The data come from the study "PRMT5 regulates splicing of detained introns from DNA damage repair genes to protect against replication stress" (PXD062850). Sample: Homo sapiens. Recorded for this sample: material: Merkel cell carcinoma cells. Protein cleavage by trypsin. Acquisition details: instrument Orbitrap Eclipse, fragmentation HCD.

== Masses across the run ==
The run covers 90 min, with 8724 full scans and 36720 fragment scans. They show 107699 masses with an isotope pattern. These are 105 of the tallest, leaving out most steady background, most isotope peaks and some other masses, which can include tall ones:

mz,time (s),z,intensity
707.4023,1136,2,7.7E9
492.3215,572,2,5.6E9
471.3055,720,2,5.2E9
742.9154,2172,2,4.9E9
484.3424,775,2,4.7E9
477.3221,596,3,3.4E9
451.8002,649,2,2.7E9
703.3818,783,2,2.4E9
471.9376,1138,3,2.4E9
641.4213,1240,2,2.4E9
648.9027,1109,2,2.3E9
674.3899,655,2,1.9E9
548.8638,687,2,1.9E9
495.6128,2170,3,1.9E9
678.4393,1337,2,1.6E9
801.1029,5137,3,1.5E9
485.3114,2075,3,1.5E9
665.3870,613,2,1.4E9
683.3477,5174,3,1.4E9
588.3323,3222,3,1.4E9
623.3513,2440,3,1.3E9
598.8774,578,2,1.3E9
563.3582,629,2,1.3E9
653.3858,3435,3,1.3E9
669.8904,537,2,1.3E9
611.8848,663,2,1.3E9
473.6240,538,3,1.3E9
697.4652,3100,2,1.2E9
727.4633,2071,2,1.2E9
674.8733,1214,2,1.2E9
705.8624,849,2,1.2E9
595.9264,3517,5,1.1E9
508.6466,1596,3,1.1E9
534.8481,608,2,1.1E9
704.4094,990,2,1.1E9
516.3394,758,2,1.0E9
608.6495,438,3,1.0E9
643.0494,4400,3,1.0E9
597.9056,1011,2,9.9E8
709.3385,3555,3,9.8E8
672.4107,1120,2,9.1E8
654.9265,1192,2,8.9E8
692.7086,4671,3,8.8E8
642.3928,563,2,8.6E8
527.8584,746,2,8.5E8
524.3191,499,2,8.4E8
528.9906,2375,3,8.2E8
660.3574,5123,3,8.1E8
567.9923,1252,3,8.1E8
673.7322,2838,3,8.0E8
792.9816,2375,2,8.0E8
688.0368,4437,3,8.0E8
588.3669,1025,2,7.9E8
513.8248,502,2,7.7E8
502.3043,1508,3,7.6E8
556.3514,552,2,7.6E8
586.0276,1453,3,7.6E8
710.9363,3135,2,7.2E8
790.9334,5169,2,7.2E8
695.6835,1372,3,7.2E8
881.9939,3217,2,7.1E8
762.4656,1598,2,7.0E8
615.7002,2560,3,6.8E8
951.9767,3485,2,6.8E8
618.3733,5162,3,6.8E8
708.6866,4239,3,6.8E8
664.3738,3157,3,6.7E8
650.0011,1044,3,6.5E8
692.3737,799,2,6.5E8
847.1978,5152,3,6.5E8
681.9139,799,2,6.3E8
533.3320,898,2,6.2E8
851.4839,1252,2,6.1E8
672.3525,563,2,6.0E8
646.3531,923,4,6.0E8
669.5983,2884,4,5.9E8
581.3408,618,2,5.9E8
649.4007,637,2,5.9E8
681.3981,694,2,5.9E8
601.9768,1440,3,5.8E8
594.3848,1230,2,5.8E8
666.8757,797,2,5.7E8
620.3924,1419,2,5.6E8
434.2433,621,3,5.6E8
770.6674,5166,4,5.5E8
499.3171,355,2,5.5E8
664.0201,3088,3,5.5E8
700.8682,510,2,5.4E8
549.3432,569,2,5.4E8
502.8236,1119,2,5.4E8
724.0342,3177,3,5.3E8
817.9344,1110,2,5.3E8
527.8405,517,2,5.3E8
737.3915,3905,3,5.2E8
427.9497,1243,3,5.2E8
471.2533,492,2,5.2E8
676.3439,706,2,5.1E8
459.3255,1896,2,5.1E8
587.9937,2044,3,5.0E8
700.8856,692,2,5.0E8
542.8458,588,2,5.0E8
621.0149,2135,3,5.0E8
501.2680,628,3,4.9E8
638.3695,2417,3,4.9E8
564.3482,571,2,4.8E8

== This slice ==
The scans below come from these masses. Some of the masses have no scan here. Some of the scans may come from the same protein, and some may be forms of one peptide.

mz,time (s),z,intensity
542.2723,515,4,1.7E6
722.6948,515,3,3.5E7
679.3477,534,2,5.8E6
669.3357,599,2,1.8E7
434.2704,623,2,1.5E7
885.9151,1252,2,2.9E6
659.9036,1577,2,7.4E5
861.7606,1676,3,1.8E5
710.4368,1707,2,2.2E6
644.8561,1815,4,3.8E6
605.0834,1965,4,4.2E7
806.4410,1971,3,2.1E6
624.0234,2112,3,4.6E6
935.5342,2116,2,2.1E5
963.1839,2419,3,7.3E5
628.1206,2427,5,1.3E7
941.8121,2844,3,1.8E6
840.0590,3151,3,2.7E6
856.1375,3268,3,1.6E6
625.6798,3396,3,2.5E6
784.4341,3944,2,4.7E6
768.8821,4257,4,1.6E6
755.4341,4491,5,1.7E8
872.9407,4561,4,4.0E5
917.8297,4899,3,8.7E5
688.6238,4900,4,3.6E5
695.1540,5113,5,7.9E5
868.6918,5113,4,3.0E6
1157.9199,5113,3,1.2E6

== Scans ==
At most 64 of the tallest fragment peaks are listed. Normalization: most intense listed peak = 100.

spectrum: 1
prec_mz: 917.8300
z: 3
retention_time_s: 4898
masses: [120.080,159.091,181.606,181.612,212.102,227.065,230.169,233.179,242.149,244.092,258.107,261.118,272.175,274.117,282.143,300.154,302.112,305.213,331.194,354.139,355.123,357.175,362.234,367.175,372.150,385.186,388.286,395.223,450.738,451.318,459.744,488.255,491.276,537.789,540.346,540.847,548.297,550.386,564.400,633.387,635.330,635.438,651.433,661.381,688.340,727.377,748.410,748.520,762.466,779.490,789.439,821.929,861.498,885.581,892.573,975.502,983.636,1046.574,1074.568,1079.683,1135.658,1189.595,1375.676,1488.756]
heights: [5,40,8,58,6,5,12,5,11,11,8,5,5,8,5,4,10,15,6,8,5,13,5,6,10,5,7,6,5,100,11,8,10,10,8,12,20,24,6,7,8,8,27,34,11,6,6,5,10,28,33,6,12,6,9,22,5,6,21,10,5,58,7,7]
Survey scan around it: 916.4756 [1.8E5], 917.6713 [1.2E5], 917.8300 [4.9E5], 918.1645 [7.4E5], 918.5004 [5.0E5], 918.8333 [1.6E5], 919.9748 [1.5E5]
Putative peptide: [TMTpro]-GEGLQEGVDWLQDQIQTVK[TMTpro] (0.99)
Ions assigned: imm W 159.091, int LQ 242.149, int QD 244.092, int QE 258.107, int DW-28 274.117, int EGL-18 282.143, int EGL 300.154, int DW 302.112, cleaved tag 305.213, int LQD 357.175, b1 362.234, int QDQ 372.150, y1 451.318, b2 491.276, b3 548.297, y2 550.386, a4 633.387, y3 651.433, b4 661.381, y4-17 762.466, y4 779.490, b5 789.439, y5 892.573, b7 975.502, a8 1046.574, b8 1074.568, y7 1135.658, b9 1189.595, b10 1375.676, b11 1488.756

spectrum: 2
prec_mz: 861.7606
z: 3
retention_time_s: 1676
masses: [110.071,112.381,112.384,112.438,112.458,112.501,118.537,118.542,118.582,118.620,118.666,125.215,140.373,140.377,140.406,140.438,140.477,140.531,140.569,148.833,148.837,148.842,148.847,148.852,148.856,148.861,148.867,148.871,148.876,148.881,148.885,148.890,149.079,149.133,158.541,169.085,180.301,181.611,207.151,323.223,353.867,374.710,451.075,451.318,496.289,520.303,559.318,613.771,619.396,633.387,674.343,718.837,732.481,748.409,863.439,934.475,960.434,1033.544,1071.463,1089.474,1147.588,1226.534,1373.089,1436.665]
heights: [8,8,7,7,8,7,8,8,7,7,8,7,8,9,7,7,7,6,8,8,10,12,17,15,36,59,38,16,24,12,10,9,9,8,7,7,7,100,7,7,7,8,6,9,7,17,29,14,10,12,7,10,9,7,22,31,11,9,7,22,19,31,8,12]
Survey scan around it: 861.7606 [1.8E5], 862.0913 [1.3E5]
Putative peptide: [TMTpro]-GSALDDAVNPLHENGDDSLSPR (0.99)
Ions assigned: imm H 110.071, b3 520.303, y5 559.318, y11^2+ 613.771, b4 633.387, y6 674.343, y13^2+ 718.837, b5 748.409, b6 863.439, b7 934.475, y9 960.434, b8 1033.544, y10-18 1071.463, y10 1089.474, b9 1147.588, y11 1226.534, y13 1436.665

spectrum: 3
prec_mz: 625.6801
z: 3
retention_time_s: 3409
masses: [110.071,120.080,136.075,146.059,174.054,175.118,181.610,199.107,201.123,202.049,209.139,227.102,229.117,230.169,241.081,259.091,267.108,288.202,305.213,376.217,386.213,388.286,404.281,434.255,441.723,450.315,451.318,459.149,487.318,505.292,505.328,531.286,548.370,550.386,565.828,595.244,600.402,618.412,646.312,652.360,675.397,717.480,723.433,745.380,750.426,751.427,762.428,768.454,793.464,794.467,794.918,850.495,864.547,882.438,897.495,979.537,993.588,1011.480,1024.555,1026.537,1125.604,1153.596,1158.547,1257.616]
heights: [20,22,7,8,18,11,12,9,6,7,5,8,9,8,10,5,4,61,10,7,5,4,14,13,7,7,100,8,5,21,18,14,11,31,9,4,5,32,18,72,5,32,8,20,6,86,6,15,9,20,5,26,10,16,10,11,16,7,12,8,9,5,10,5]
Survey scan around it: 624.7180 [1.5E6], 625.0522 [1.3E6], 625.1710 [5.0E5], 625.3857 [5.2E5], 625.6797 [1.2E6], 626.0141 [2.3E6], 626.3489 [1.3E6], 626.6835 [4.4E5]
Putative peptide: [TMTpro]-VTLVFEHVDQDLR (0.99)
Ions assigned: imm H 110.071, imm F 120.080, y1 175.118, y2 288.202, cleaved tag 305.213, b1 404.281, y7^2+ 441.723, b2-18 487.318, b2 505.328, y4 531.286, b7^2+ 565.828, b3-18 600.402, b3 618.412, y5 646.312, b4 717.480, y6 745.380, b5 864.547, y7 882.438, b6 993.588, y8 1011.480, y9 1158.547, y10 1257.616

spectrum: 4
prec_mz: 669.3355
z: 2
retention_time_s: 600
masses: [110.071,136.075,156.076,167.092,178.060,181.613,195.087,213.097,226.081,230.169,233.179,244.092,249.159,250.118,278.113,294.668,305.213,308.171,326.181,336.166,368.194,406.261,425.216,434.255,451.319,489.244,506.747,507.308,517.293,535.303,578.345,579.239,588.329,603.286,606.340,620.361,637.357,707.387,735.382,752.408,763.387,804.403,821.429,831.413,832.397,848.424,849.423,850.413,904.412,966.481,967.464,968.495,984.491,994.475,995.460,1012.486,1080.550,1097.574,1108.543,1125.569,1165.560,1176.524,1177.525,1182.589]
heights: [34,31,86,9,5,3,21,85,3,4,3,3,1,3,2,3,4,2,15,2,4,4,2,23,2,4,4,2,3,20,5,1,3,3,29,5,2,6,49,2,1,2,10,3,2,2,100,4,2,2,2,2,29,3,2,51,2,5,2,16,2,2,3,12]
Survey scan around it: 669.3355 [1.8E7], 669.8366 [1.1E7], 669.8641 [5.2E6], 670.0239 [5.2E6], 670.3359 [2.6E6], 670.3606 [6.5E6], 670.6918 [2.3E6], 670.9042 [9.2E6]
Putative peptide: [TMTpro]-ETAENYLGH (0.99)
Ions assigned: imm H 110.071, imm Y 136.075, y1 156.076, y2-18 195.087, y2 213.097, int EN-18 226.081, int EN 244.092, int NY-28 250.118, int NY 278.113, cleaved tag 305.213, y3-18 308.171, y3 326.181, a1 406.261, b1 434.255, y4 489.244, a2 507.308, b2-18 517.293, b2 535.303, a3 578.345, b3-18 588.329, y5 603.286, b3 606.340, a4 707.387, b4 735.382, a5 821.429, b5-18 831.413, b5-17 832.397, b5 849.423, y8 904.412, a6 984.491, b6-18 994.475, b6-17 995.460, b6 1012.486, a7 1097.574, b7-17 1108.543, b7 1125.569, b8-17 1165.560, b8 1182.589

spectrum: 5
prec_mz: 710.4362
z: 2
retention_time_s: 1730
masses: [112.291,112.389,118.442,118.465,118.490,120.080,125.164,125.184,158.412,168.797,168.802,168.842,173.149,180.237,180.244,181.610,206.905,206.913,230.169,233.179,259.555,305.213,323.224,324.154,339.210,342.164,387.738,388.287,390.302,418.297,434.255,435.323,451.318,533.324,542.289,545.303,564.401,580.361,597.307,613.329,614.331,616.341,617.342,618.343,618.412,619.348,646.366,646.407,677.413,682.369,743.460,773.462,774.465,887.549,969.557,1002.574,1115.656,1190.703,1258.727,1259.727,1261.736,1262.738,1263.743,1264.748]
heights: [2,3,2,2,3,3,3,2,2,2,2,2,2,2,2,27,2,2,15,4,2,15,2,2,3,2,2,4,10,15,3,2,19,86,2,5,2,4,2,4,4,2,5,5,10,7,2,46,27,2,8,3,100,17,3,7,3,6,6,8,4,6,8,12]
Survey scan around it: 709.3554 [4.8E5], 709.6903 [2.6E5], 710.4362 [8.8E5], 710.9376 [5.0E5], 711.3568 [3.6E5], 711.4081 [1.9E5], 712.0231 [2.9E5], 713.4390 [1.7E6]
Putative peptide: [TMTpro]-LDLPPEK[TMTpro] (0.99)
Ions assigned: cleaved tag 305.213, int PPE 324.154, y4^2+ 387.738, a1 390.302, b1 418.297, y1 451.318, b2 533.324, y2 580.361, a3 618.412, b3 646.407, y3 677.413, b4 743.460, y4 774.465, y5 887.549, b6 969.557, y6 1002.574

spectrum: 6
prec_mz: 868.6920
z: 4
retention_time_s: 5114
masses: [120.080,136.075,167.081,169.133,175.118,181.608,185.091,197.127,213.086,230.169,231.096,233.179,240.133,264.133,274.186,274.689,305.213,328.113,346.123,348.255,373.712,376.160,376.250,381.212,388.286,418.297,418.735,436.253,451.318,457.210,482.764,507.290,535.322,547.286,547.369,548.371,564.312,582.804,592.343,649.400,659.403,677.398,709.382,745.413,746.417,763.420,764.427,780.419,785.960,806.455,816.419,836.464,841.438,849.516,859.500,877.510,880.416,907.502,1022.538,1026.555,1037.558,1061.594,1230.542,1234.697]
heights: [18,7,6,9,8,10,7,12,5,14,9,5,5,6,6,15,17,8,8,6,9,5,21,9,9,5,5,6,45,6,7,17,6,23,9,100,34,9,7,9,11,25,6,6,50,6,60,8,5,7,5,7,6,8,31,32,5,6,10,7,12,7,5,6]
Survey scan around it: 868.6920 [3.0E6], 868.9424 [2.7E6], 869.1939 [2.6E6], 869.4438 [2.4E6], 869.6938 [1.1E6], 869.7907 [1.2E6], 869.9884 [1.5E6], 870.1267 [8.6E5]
Putative peptide: [TMTpro]-AMGISIPSPVMENNFVDLTEDTEEPK[TMTpro] (0.90)
Ions assigned: imm F 120.080, int PS-18 167.081, int PV-28 169.133, int PS 185.091, int PV 197.127, int TE-18 213.086, int TE 231.096, y2^2+ 274.689, cleaved tag 305.213, int TED-18 328.113, int TED 346.123, a1 348.255, int NNF 376.160, b1 376.250, int PSPV 381.212, y1 451.318, int PVME 457.210, b2 507.290, y2 548.371, b3 564.312, a4 649.400, y3-18 659.403, b4 677.398, b5-18 746.417, b5 764.427, y4 806.455, a6 849.516, b6-18 859.500, b6 877.510, y5 907.502, y6 1022.538, b8 1061.594

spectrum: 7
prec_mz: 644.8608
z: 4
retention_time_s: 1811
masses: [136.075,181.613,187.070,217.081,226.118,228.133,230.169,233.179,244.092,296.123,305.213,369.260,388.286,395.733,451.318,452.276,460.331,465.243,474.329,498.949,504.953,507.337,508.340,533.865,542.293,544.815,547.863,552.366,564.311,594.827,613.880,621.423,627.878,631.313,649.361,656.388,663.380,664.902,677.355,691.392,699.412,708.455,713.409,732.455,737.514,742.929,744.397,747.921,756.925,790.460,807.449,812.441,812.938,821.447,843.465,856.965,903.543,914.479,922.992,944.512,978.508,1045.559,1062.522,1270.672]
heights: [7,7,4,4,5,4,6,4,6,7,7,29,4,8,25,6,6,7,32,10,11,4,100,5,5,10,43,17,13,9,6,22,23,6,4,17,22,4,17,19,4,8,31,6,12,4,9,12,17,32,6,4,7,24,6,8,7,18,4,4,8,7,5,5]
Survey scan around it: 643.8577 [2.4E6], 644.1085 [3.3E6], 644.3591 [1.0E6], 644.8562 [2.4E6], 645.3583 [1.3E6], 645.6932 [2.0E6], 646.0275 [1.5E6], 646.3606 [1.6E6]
Putative peptide: [TMTpro]-K[TMTpro]PLFC[Carbamidomethyl]GNSEADQLGK[TMTpro] (0.99)
Ions assigned: int AD 187.070, int SE 217.081, int DQ 244.092, cleaved tag 305.213, b1^2+ 369.260, y1 451.318, b3^2+ 474.329, y2 508.340, b4^2+ 547.863, y3 621.423, b5^2+ 627.878, b6^2+ 656.388, b7^2+ 713.409, y4-17 732.455, b1 737.514, b8-18^2+ 747.921, b8^2+ 756.925, b9-18^2+ 812.441, b9-17^2+ 812.938, b9^2+ 821.447, b10^2+ 856.965, b11^2+ 914.479, b12^2+ 978.508

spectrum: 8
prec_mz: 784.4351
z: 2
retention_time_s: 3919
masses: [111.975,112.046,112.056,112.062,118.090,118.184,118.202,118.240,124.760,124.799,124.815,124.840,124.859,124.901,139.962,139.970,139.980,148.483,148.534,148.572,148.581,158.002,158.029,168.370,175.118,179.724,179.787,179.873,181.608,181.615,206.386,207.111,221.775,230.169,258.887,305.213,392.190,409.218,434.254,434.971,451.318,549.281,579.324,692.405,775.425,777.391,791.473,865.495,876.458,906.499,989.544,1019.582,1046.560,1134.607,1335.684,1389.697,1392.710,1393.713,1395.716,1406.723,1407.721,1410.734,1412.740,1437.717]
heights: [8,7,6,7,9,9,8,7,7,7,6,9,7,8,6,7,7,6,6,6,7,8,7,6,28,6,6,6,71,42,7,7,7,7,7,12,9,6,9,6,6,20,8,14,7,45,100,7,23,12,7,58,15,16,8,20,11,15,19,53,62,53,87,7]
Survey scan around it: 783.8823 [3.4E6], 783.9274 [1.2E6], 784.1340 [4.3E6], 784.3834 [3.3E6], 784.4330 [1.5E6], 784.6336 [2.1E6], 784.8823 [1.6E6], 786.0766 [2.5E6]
Putative peptide: [TMTpro]-EDLDVLGLSFR (0.99)
Ions assigned: y1 175.118, cleaved tag 305.213, y3-17 392.190, y3 409.218, b1 434.254, b2 549.281, y5 579.324, y6 692.405, prec-18^2+ 775.425, b4 777.391, y7 791.473, b5 876.458, y8 906.499, b6 989.544, y9 1019.582, b7 1046.560, y10 1134.607

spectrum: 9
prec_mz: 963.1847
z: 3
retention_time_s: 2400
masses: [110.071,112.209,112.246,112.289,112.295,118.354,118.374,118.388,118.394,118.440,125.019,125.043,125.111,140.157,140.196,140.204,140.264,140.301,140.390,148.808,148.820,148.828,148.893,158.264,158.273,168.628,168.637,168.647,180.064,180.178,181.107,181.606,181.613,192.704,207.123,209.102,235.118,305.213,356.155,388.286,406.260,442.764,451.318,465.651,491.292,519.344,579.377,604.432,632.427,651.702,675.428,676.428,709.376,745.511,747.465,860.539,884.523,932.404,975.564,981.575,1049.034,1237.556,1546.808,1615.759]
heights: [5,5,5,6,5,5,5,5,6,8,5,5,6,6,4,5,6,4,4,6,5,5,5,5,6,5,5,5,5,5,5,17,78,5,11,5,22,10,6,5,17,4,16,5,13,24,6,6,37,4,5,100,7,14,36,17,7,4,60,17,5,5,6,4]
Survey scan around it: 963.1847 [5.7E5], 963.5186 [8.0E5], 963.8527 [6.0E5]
Putative peptide: [TMTpro]-TLIIDDPSGNSFVENPHAPQK[TMTpro] (0.99)
Ions assigned: imm H 110.071, int HA-28 181.107, int PH-28 207.123, int HA 209.102, int PH 235.118, cleaved tag 305.213, int PSGN 356.155, b1 406.260, y5^2+ 442.764, y1 451.318, y6^2+ 491.292, b2 519.344, y2 579.377, a3 604.432, b3 632.427, y3 676.428, b4 745.511, y4 747.465, b5 860.539, y5 884.523, b6 975.564, y6 981.575, b12-18 1546.808

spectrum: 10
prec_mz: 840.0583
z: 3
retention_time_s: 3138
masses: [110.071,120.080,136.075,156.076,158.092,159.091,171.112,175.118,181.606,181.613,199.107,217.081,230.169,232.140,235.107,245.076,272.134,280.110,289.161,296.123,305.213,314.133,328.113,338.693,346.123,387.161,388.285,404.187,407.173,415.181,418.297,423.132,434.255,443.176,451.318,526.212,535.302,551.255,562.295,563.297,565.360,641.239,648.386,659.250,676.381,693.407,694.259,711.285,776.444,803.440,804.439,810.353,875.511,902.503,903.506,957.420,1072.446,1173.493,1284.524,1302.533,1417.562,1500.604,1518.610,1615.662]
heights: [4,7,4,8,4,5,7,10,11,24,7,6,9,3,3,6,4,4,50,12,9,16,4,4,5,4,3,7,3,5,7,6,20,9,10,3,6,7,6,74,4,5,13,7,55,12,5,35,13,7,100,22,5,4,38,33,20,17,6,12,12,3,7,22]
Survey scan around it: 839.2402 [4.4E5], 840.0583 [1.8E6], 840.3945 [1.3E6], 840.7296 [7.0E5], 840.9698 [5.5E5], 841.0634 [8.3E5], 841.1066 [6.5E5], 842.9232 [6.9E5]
Putative peptide: [TMTpro]-EELQVPTDETDFVC[Carbamidomethyl]FDGGR (0.99)
Ions assigned: imm F 120.080, y1-17 158.092, int PT-28 171.112, y1 175.118, int PT 199.107, int TD 217.081, y2 232.140, int DE 245.076, y3-17 272.134, y3 289.161, int PTD-18 296.123, cleaved tag 305.213, int PTD 314.133, int TDE-18 328.113, int TDE 346.123, y4-17 387.161, y4 404.187, int FVC[Carbamidomethyl] 407.173, int C[Carbamidomethyl]FD 423.132, b1 434.255, int PTDE 443.176, a2 535.302, y5 551.255, b2 563.297, a3 648.386, int PTDETD 659.250, b3 676.381, y6-17 694.259, y6 711.285, a4 776.444, b4 804.439, y7 810.353, a5 875.511, b5 903.506, y8 957.420, y9 1072.446, y10 1173.493, y11-18 1284.524, y11 1302.533, y12 1417.562, y13-18 1500.604, y13 1518.610, y14 1615.662

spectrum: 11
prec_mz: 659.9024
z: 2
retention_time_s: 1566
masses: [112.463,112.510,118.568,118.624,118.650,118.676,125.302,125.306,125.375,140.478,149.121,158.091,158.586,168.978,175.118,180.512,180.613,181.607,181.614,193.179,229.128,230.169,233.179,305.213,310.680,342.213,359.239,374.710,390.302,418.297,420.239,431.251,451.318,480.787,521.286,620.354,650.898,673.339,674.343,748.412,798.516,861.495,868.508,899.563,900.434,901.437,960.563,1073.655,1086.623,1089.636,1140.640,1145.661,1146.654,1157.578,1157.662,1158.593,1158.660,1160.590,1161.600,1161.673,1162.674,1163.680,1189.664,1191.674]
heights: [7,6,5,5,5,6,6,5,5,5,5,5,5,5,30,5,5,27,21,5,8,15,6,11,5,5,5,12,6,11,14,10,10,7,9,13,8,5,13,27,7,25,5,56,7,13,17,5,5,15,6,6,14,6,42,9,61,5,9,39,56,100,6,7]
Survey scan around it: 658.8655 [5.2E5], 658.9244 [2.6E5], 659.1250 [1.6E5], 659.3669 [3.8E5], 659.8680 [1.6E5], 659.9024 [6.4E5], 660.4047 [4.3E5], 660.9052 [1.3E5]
Putative peptide: [TMTpro]-DTVQLVIAR (0.99)
Ions assigned: y1-17 158.091, y1 175.118, y2-17 229.128, cleaved tag 305.213, y3-17 342.213, y3 359.239, b1 420.239, b2 521.286, b3 620.354, prec-18^2+ 650.898, b4 748.412, y7 798.516, b5 861.495, y8 899.563, b6 960.563, b7 1073.655

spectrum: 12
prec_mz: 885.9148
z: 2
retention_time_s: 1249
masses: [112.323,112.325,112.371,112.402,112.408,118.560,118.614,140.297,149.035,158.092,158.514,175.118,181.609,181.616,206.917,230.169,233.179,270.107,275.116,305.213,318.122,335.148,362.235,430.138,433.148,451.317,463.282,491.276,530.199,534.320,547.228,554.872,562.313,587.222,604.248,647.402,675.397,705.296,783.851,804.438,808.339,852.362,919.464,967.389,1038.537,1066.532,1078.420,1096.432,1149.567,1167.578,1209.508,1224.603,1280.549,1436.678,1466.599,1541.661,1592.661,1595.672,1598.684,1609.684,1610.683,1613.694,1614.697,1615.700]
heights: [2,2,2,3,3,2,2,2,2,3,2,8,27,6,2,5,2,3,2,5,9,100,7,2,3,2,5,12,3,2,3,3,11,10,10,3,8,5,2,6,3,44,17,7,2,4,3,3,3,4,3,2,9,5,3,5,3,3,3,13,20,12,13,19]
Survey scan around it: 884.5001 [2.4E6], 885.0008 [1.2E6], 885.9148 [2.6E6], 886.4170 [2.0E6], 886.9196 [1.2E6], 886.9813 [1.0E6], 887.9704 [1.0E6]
Putative peptide: [TMTpro]-GEALEDFTGPDC[Carbamidomethyl]R (0.99)
Ions assigned: y1-17 158.092, y1 175.118, int GPD 270.107, cleaved tag 305.213, y2-17 318.122, y2 335.148, b1 362.235, int GPDC[Carbamidomethyl] 430.138, y3-17 433.148, a2 463.282, b2 491.276, y4-17 530.199, a3 534.320, y4 547.228, b3 562.313, y5-17 587.222, y5 604.248, a4 647.402, b4 675.397, y6 705.296, b5 804.438, y7 852.362, b6 919.464, y8 967.389, a7 1038.537, b7 1066.532, y9-18 1078.420, y9 1096.432, b8-18 1149.567, b8 1167.578, y10 1209.508, b9 1224.603, y11 1280.549, b11 1436.678

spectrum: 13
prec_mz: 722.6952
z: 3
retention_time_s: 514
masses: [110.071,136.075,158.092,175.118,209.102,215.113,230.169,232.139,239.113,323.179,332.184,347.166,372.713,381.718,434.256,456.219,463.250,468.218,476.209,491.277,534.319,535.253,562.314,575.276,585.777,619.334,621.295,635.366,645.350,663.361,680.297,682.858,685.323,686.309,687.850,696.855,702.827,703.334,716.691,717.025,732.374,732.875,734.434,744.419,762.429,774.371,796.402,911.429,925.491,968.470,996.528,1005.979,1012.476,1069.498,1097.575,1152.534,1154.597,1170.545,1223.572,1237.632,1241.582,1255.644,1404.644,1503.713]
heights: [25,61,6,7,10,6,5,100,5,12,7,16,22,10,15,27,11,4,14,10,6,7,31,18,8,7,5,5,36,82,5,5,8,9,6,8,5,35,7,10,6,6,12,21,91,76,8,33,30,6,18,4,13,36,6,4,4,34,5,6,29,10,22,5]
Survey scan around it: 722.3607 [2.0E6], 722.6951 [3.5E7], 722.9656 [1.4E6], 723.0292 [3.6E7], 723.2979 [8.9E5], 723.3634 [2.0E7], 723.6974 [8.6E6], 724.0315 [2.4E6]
Putative peptide: [TMTpro]-EGATVYATGTHAQVEDGR (0.99)
Ions assigned: imm H 110.071, imm Y 136.075, y1-17 158.092, y1 175.118, int HA 209.102, y2-17 215.113, y2 232.139, int TH 239.113, y3 347.166, b1 434.256, y8^2+ 456.219, y4 476.209, b2 491.277, a3 534.319, y10^2+ 535.253, b3 562.314, y5 575.276, y11^2+ 585.777, y12^2+ 621.295, a4 635.366, b4-18 645.350, b4 663.361, y6-18 685.323, y6-17 686.309, b11-18^2+ 687.850, b11^2+ 696.855, y13^2+ 702.827, y6 703.334, prec-18^3+ 716.691, prec-17^3+ 717.025, b12^2+ 732.374, b12^2+ isotope 732.875, a5 734.434, b5-18 744.419, b5 762.429, y7 774.371, b13^2+ 796.402, y8 911.429, b6 925.491, b7 996.528, y9 1012.476, y10 1069.498, b8 1097.575, y11-18 1152.534, b9 1154.597, y11 1170.545, y12-18 1223.572, b10-18 1237.632, y12 1241.582, b10 1255.644, y13 1404.644, y14 1503.713

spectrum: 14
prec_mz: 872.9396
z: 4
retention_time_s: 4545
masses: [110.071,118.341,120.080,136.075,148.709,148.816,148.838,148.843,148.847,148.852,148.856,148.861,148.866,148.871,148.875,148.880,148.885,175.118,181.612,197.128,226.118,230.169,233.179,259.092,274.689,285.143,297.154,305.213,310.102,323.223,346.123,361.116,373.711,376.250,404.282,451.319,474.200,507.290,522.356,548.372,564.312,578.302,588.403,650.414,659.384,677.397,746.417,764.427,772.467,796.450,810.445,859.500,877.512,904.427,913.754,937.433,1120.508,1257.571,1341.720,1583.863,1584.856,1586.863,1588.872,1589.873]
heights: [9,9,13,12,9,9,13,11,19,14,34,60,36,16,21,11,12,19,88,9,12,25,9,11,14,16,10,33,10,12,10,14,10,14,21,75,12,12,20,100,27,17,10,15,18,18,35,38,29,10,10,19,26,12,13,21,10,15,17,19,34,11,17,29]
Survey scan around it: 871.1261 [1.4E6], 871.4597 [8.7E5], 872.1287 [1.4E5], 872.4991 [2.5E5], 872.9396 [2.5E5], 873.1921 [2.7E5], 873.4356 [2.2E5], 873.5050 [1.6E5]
Putative peptide: [TMTpro]-AMGISIPSPVM[Oxidation]ENNFVDLTEDTEEPK[TMTpro] picked at isotope +1 (0.80)
Ions assigned: imm F 120.080, y2^2+ 274.689, cleaved tag 305.213, int TED 346.123, b1 376.250, y1 451.319, b2 507.290, y2 548.372, b3 564.312, b4-18 659.384, b4 677.397, b5-18 746.417, b5 764.427, b6-18 859.500, b6 877.512

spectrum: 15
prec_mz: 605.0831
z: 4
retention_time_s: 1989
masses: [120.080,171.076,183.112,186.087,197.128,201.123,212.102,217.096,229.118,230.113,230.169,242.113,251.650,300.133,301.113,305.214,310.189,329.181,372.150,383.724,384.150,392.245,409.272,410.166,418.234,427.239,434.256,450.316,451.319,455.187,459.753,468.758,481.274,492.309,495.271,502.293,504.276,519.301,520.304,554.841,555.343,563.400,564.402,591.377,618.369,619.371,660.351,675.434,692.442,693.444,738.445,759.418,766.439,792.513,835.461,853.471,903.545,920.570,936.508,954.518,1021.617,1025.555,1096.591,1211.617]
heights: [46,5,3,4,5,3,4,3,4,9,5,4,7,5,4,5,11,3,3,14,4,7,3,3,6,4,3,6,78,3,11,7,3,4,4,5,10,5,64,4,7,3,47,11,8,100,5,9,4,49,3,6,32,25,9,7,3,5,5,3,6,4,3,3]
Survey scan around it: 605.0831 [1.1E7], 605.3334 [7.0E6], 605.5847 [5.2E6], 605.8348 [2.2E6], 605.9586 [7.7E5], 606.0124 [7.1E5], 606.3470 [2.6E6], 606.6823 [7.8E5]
Putative peptide: [TMTpro]-SQVFSTAADGQTQVEIK[TMTpro] (0.99)
Ions assigned: imm F 120.080, int GQ 186.087, int VE-28 201.123, int QT-18 212.102, int VE 229.118, int QT 230.113, int DGQ 301.113, cleaved tag 305.214, int TQV 329.181, int ADGQ 372.150, b1 392.245, y1 451.319, a2 492.309, b2-18 502.293, b2 520.304, y2 564.402, a3 591.377, b3 619.371, y3-18 675.434, y3 693.444, a4 738.445, b4 766.439, y4 792.513, b5-18 835.461, b5 853.471, y5-17 903.545, y5 920.570, b6-18 936.508, b6 954.518, y6 1021.617, b7 1025.555, b8 1096.591, b9 1211.617

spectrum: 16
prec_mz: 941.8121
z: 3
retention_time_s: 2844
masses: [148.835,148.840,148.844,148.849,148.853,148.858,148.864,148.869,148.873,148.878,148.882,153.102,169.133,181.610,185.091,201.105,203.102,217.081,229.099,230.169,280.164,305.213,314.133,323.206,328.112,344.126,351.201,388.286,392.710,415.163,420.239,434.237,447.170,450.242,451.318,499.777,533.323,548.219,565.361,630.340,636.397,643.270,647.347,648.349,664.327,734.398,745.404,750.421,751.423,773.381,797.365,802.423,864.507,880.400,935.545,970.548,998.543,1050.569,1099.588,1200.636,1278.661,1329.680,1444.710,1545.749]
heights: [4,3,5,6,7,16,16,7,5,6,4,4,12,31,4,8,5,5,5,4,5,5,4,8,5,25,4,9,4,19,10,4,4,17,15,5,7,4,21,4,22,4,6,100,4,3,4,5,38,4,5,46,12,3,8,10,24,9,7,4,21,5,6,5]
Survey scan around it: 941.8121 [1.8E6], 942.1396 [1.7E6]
Putative peptide: [TMTpro]-DLDPGPVTTEDTPMDAIDANK[TMTpro] (0.99)
Ions assigned: int TT-18 185.091, int PM-28 201.105, int TT 203.102, int DT 217.081, int PM 229.099, cleaved tag 305.213, int DTP 314.133, int PMD 344.126, int PGPV 351.201, int PMDA 415.163, b1 420.239, int TTED 447.170, y1 451.318, b2 533.323, y2 565.361, b3-18 630.340, y3 636.397, int PMDAID 643.270, b3 648.349, y4-17 734.398, b4 745.404, y4 751.423, b5 802.423, y5 864.507, y6 935.545, a7 970.548, b7 998.543, y7 1050.569, b8 1099.588, b9 1200.636, y9 1278.661, b10 1329.680, b11 1444.710, b12 1545.749

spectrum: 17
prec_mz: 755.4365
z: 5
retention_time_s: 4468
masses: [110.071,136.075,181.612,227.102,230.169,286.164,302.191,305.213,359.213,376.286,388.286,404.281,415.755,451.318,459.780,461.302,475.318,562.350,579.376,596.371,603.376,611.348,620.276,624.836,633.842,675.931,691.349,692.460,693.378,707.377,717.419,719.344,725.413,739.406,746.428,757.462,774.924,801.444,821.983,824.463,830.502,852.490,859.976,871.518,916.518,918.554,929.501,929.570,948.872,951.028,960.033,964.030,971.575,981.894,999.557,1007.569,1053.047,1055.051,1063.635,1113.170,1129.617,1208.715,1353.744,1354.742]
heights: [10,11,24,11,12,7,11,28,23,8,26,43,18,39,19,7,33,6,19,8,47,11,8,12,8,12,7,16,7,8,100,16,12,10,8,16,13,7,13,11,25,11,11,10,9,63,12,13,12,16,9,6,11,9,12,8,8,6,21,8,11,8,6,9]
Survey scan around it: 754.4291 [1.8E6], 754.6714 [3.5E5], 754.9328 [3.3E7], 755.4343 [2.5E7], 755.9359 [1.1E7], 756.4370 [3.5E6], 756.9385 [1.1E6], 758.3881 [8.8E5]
Putative peptide: [TMTpro]-VAQNLVGPDNVHVALSLVEYK[TMTpro]PELQK[TMTpro] (0.99)
Ions assigned: imm H 110.071, imm Y 136.075, int PE 227.102, cleaved tag 305.213, a1 376.286, b1 404.281, y1 451.318, y5^2+ 459.780, b2 475.318, y2-17 562.350, y2 579.376, int YK[TMTpro] 596.371, b3 603.376, y6^2+ 675.931, y3 692.460, b4 717.419, int EYK[TMTpro] 725.413, y7^2+ 757.462, b12^2+ 774.924, y8^2+ 821.983, b13^2+ 824.463, b5 830.502, b14^2+ 859.976, y9^2+ 871.518, b15^2+ 916.518, y5 918.554, b6 929.570, y20^3+ 948.872, b16-18^2+ 951.028, b16^2+ 960.033, y11^2+ 971.575, y21^3+ 981.894, b17-18^2+ 1007.569, y13^2+ 1063.635, y14^2+ 1113.170

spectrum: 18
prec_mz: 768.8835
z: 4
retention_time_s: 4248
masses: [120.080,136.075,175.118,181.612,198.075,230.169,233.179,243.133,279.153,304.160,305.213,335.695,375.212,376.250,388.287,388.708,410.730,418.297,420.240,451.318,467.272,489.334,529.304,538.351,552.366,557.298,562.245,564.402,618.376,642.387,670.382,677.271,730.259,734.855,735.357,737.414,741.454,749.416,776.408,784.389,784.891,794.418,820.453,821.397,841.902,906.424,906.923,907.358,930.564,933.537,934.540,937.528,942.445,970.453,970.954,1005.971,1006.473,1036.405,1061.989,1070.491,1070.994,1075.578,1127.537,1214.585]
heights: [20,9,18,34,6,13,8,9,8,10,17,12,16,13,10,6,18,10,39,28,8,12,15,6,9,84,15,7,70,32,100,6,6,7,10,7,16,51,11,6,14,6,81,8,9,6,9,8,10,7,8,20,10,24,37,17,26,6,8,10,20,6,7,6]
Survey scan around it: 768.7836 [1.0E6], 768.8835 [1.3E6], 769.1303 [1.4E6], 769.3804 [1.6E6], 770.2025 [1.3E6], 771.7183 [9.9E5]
Putative peptide: [TMTpro]-ALEMAIEAGAEDVK[TMTpro]ETEDEEER (0.99)
Ions assigned: y1 175.118, y2 304.160, cleaved tag 305.213, b1 376.250, b2 489.334, y4 562.245, b3 618.376, y5 677.271, y9^2+ 734.855, y9^2+ isotope 735.357, b4 749.416, y10^2+ 784.389, b5 820.453, y11^2+ 841.902, y12^2+ 906.424, y12^2+ isotope 906.923, y7 907.358, b6 933.537, y14^2+ 970.453, y14^2+ isotope 970.954, y15^2+ 1005.971, y15^2+ isotope 1006.473, y8 1036.405, y16^2+ 1070.491, y16^2+ isotope 1070.994

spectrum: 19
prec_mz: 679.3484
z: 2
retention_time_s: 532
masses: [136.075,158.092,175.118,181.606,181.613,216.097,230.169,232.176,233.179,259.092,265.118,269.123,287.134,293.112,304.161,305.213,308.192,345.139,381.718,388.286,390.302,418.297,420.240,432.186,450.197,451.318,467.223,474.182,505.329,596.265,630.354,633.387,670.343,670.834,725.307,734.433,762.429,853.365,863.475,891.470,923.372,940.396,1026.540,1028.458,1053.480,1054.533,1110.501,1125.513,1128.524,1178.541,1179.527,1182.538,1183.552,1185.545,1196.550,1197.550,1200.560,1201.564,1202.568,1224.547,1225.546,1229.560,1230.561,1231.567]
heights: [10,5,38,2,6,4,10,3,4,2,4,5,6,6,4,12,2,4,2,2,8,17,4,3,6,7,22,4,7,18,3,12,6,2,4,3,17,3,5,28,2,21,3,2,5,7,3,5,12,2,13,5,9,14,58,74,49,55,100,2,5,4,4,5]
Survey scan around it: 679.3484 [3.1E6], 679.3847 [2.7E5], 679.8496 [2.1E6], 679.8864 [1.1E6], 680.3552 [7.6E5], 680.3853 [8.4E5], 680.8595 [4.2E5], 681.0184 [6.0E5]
Putative peptide: [TMTpro]-LSQEEYER (0.99)
Ions assigned: imm Y 136.075, y1-17 158.092, y1 175.118, y2-17 287.134, y2 304.161, cleaved tag 305.213, int SQE 345.139, a1 390.302, b1 418.297, y3-17 450.197, y3 467.223, int SQEE 474.182, b2 505.329, y4 596.265, b3 633.387, prec-18^2+ 670.343, prec-17^2+ 670.834, y5 725.307, a4 734.433, b4 762.429, y6 853.365, a5 863.475, b5 891.470, y7-17 923.372, y7 940.396, a6 1026.540, b6 1054.533

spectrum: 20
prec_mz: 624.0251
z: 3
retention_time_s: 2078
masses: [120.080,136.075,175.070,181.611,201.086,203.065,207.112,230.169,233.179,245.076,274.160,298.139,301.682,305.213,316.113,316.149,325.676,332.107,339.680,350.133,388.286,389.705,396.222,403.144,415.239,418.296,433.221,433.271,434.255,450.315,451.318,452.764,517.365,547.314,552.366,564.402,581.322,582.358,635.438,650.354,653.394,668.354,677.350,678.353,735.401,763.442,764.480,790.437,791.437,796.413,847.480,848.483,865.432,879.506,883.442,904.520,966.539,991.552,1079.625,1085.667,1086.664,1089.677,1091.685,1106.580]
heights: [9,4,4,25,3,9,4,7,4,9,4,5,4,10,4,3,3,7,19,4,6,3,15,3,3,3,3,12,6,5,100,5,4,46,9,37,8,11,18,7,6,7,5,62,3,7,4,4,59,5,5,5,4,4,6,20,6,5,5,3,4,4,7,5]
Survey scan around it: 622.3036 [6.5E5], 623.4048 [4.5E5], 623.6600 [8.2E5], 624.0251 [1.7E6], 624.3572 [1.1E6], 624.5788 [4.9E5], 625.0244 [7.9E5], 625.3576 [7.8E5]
Putative peptide: [TMTpro]-QNMILSDEAIK[TMTpro] (0.99)
Ions assigned: int SD-28 175.070, int EA 201.086, int SD 203.065, int DE 245.076, int LSD-18 298.139, cleaved tag 305.213, int DEA 316.113, int LSD 316.149, int SDE 332.107, int SDEA 403.144, b1 433.271, y1 451.318, b2 547.314, y2 564.402, y3 635.438, a3 650.354, b3 678.353, a4 763.442, y4 764.480, b4 791.437, y5 879.506, b5 904.520, y6 966.539, b6 991.552, y7 1079.625, b7 1106.580
Likely also present: [TMTpro]-EFSQSFDAAMK[TMTpro] [z=3] - b2 581.322, y2 582.358, y3 653.394, b3 668.354, b4 796.413, b5 883.442

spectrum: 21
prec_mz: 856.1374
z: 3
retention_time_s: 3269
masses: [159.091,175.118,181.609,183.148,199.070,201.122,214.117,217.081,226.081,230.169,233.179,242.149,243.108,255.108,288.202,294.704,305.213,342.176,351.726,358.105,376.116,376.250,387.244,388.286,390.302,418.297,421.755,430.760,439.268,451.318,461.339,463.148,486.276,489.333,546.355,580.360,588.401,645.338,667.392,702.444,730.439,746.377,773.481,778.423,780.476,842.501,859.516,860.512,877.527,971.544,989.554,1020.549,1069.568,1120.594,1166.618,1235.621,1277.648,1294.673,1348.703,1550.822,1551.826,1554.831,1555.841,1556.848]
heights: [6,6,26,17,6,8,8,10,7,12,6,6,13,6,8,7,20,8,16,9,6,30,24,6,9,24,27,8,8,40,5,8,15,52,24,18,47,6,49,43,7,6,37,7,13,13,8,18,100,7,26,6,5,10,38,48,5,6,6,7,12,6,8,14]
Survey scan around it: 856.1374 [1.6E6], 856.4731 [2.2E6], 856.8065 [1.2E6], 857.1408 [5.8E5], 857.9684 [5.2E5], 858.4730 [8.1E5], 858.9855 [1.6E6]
Putative peptide: [TMTpro]-AIVNASEMDIQNVPLSEK[TMTpro] (0.99)
Ions assigned: int SE-18 199.070, int LS 201.122, int VN 214.117, int SE 217.081, int IQ 242.149, int QN 243.108, cleaved tag 305.213, int QNV 342.176, int EMD-18 358.105, int EMD 376.116, b1 376.250, y5^2+ 439.268, y1 451.318, a2 461.339, int SEMD 463.148, b2 489.333, y2 580.360, b3 588.401, y3 667.392, b4 702.444, b5 773.481, y4 780.476, b6-18 842.501, y5-18 859.516, b6 860.512, y5 877.527, b7-18 971.544, b7 989.554, b8 1120.594, b9 1235.621, b10 1348.703

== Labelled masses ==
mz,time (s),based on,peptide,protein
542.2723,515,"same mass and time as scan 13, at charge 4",[TMTpro]-EGATVYATGTHAQVEDGR,PYCR1
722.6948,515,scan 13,[TMTpro]-EGATVYATGTHAQVEDGR,PYCR1
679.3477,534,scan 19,[TMTpro]-LSQEEYER,MIA3
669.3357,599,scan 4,[TMTpro]-ETAENYLGH,HSPA9
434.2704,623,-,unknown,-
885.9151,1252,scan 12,[TMTpro]-GEALEDFTGPDC[Carbamidomethyl]R,MIA3
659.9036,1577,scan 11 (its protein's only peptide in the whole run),[TMTpro]-DTVQLVIAR,MPDZ (rests on one peptide)
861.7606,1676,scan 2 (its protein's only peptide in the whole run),[TMTpro]-GSALDDAVNPLHENGDDSLSPR,PHF20 (rests on one peptide)
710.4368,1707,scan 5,[TMTpro]-LDLPPEK[TMTpro],BRD7
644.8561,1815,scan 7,[TMTpro]-K[TMTpro]PLFC[Carbamidomethyl]GNSEADQLGK[TMTpro],CDK4
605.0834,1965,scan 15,[TMTpro]-SQVFSTAADGQTQVEIK[TMTpro],HSPA9
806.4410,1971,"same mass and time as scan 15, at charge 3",[TMTpro]-SQVFSTAADGQTQVEIK[TMTpro],HSPA9
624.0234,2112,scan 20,[TMTpro]-QNMILSDEAIK[TMTpro],MIA3
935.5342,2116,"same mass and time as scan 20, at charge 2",[TMTpro]-QNMILSDEAIK[TMTpro],MIA3
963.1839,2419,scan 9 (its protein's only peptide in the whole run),[TMTpro]-TLIIDDPSGNSFVENPHAPQK[TMTpro],ZPR1 (rests on one peptide)
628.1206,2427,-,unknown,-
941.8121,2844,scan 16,[TMTpro]-DLDPGPVTTEDTPMDAIDANK[TMTpro],MIA3
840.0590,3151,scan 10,[TMTpro]-EELQVPTDETDFVC[Carbamidomethyl]FDGGR,MIA3
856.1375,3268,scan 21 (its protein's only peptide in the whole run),[TMTpro]-AIVNASEMDIQNVPLSEK[TMTpro],OIP5 (rests on one peptide)
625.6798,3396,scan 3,[TMTpro]-VTLVFEHVDQDLR,CDK4
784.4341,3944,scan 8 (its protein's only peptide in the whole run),[TMTpro]-EDLDVLGLSFR,ARRB2 (rests on one peptide)
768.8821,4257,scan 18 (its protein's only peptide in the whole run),[TMTpro]-ALEMAIEAGAEDVK[TMTpro]ETEDEEER,TACO1 (rests on one peptide)
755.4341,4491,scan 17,[TMTpro]-VAQNLVGPDNVHVALSLVEYK[TMTpro]PELQK[TMTpro],SMC2
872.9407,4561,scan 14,[TMTpro]-AMGISIPSPVM[Oxidation]ENNFVDLTEDTEEPK[TMTpro] picked at isotope +1 (uncertain),"BRD7, if the peptide is right"
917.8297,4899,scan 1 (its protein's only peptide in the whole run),[TMTpro]-GEGLQEGVDWLQDQIQTVK[TMTpro],ARL6 (rests on one peptide)
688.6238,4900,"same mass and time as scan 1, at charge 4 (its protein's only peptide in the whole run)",[TMTpro]-GEGLQEGVDWLQDQIQTVK[TMTpro],ARL6 (rests on one peptide)
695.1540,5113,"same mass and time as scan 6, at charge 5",[TMTpro]-AMGISIPSPVMENNFVDLTEDTEEPK[TMTpro],BRD7
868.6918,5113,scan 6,[TMTpro]-AMGISIPSPVMENNFVDLTEDTEEPK[TMTpro],BRD7
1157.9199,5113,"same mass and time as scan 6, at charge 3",[TMTpro]-AMGISIPSPVMENNFVDLTEDTEEPK[TMTpro],BRD7

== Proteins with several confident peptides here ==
- Scans 3 and 7: 2 peptides of Cyclin-dependent kinase 4 (CDK4, P11802). These scans cover residues 89-101 and 211-225 of its 303 residues.
- Scans 4 and 15: 2 peptides of Stress-70 protein, mitochondrial (HSPA9, P38646). These scans cover residues 176-184 and 469-485 of its 679 residues.
- Scans 5 and 6: 2 peptides of Bromodomain-containing protein 7 (BRD7, Q9NPI1). These scans cover residues 113-119 and 614-639 of its 651 residues. Scan 14 may belong here too.
- Scans 10, 12, 16, 19 and 20: 5 peptides of Transport and Golgi organization protein 1 homolog (MIA3, Q5JRA6). These scans cover residues 50-62, 111-129, 1107-1127, 1254-1264 and 1538-1545 of its 1907 residues.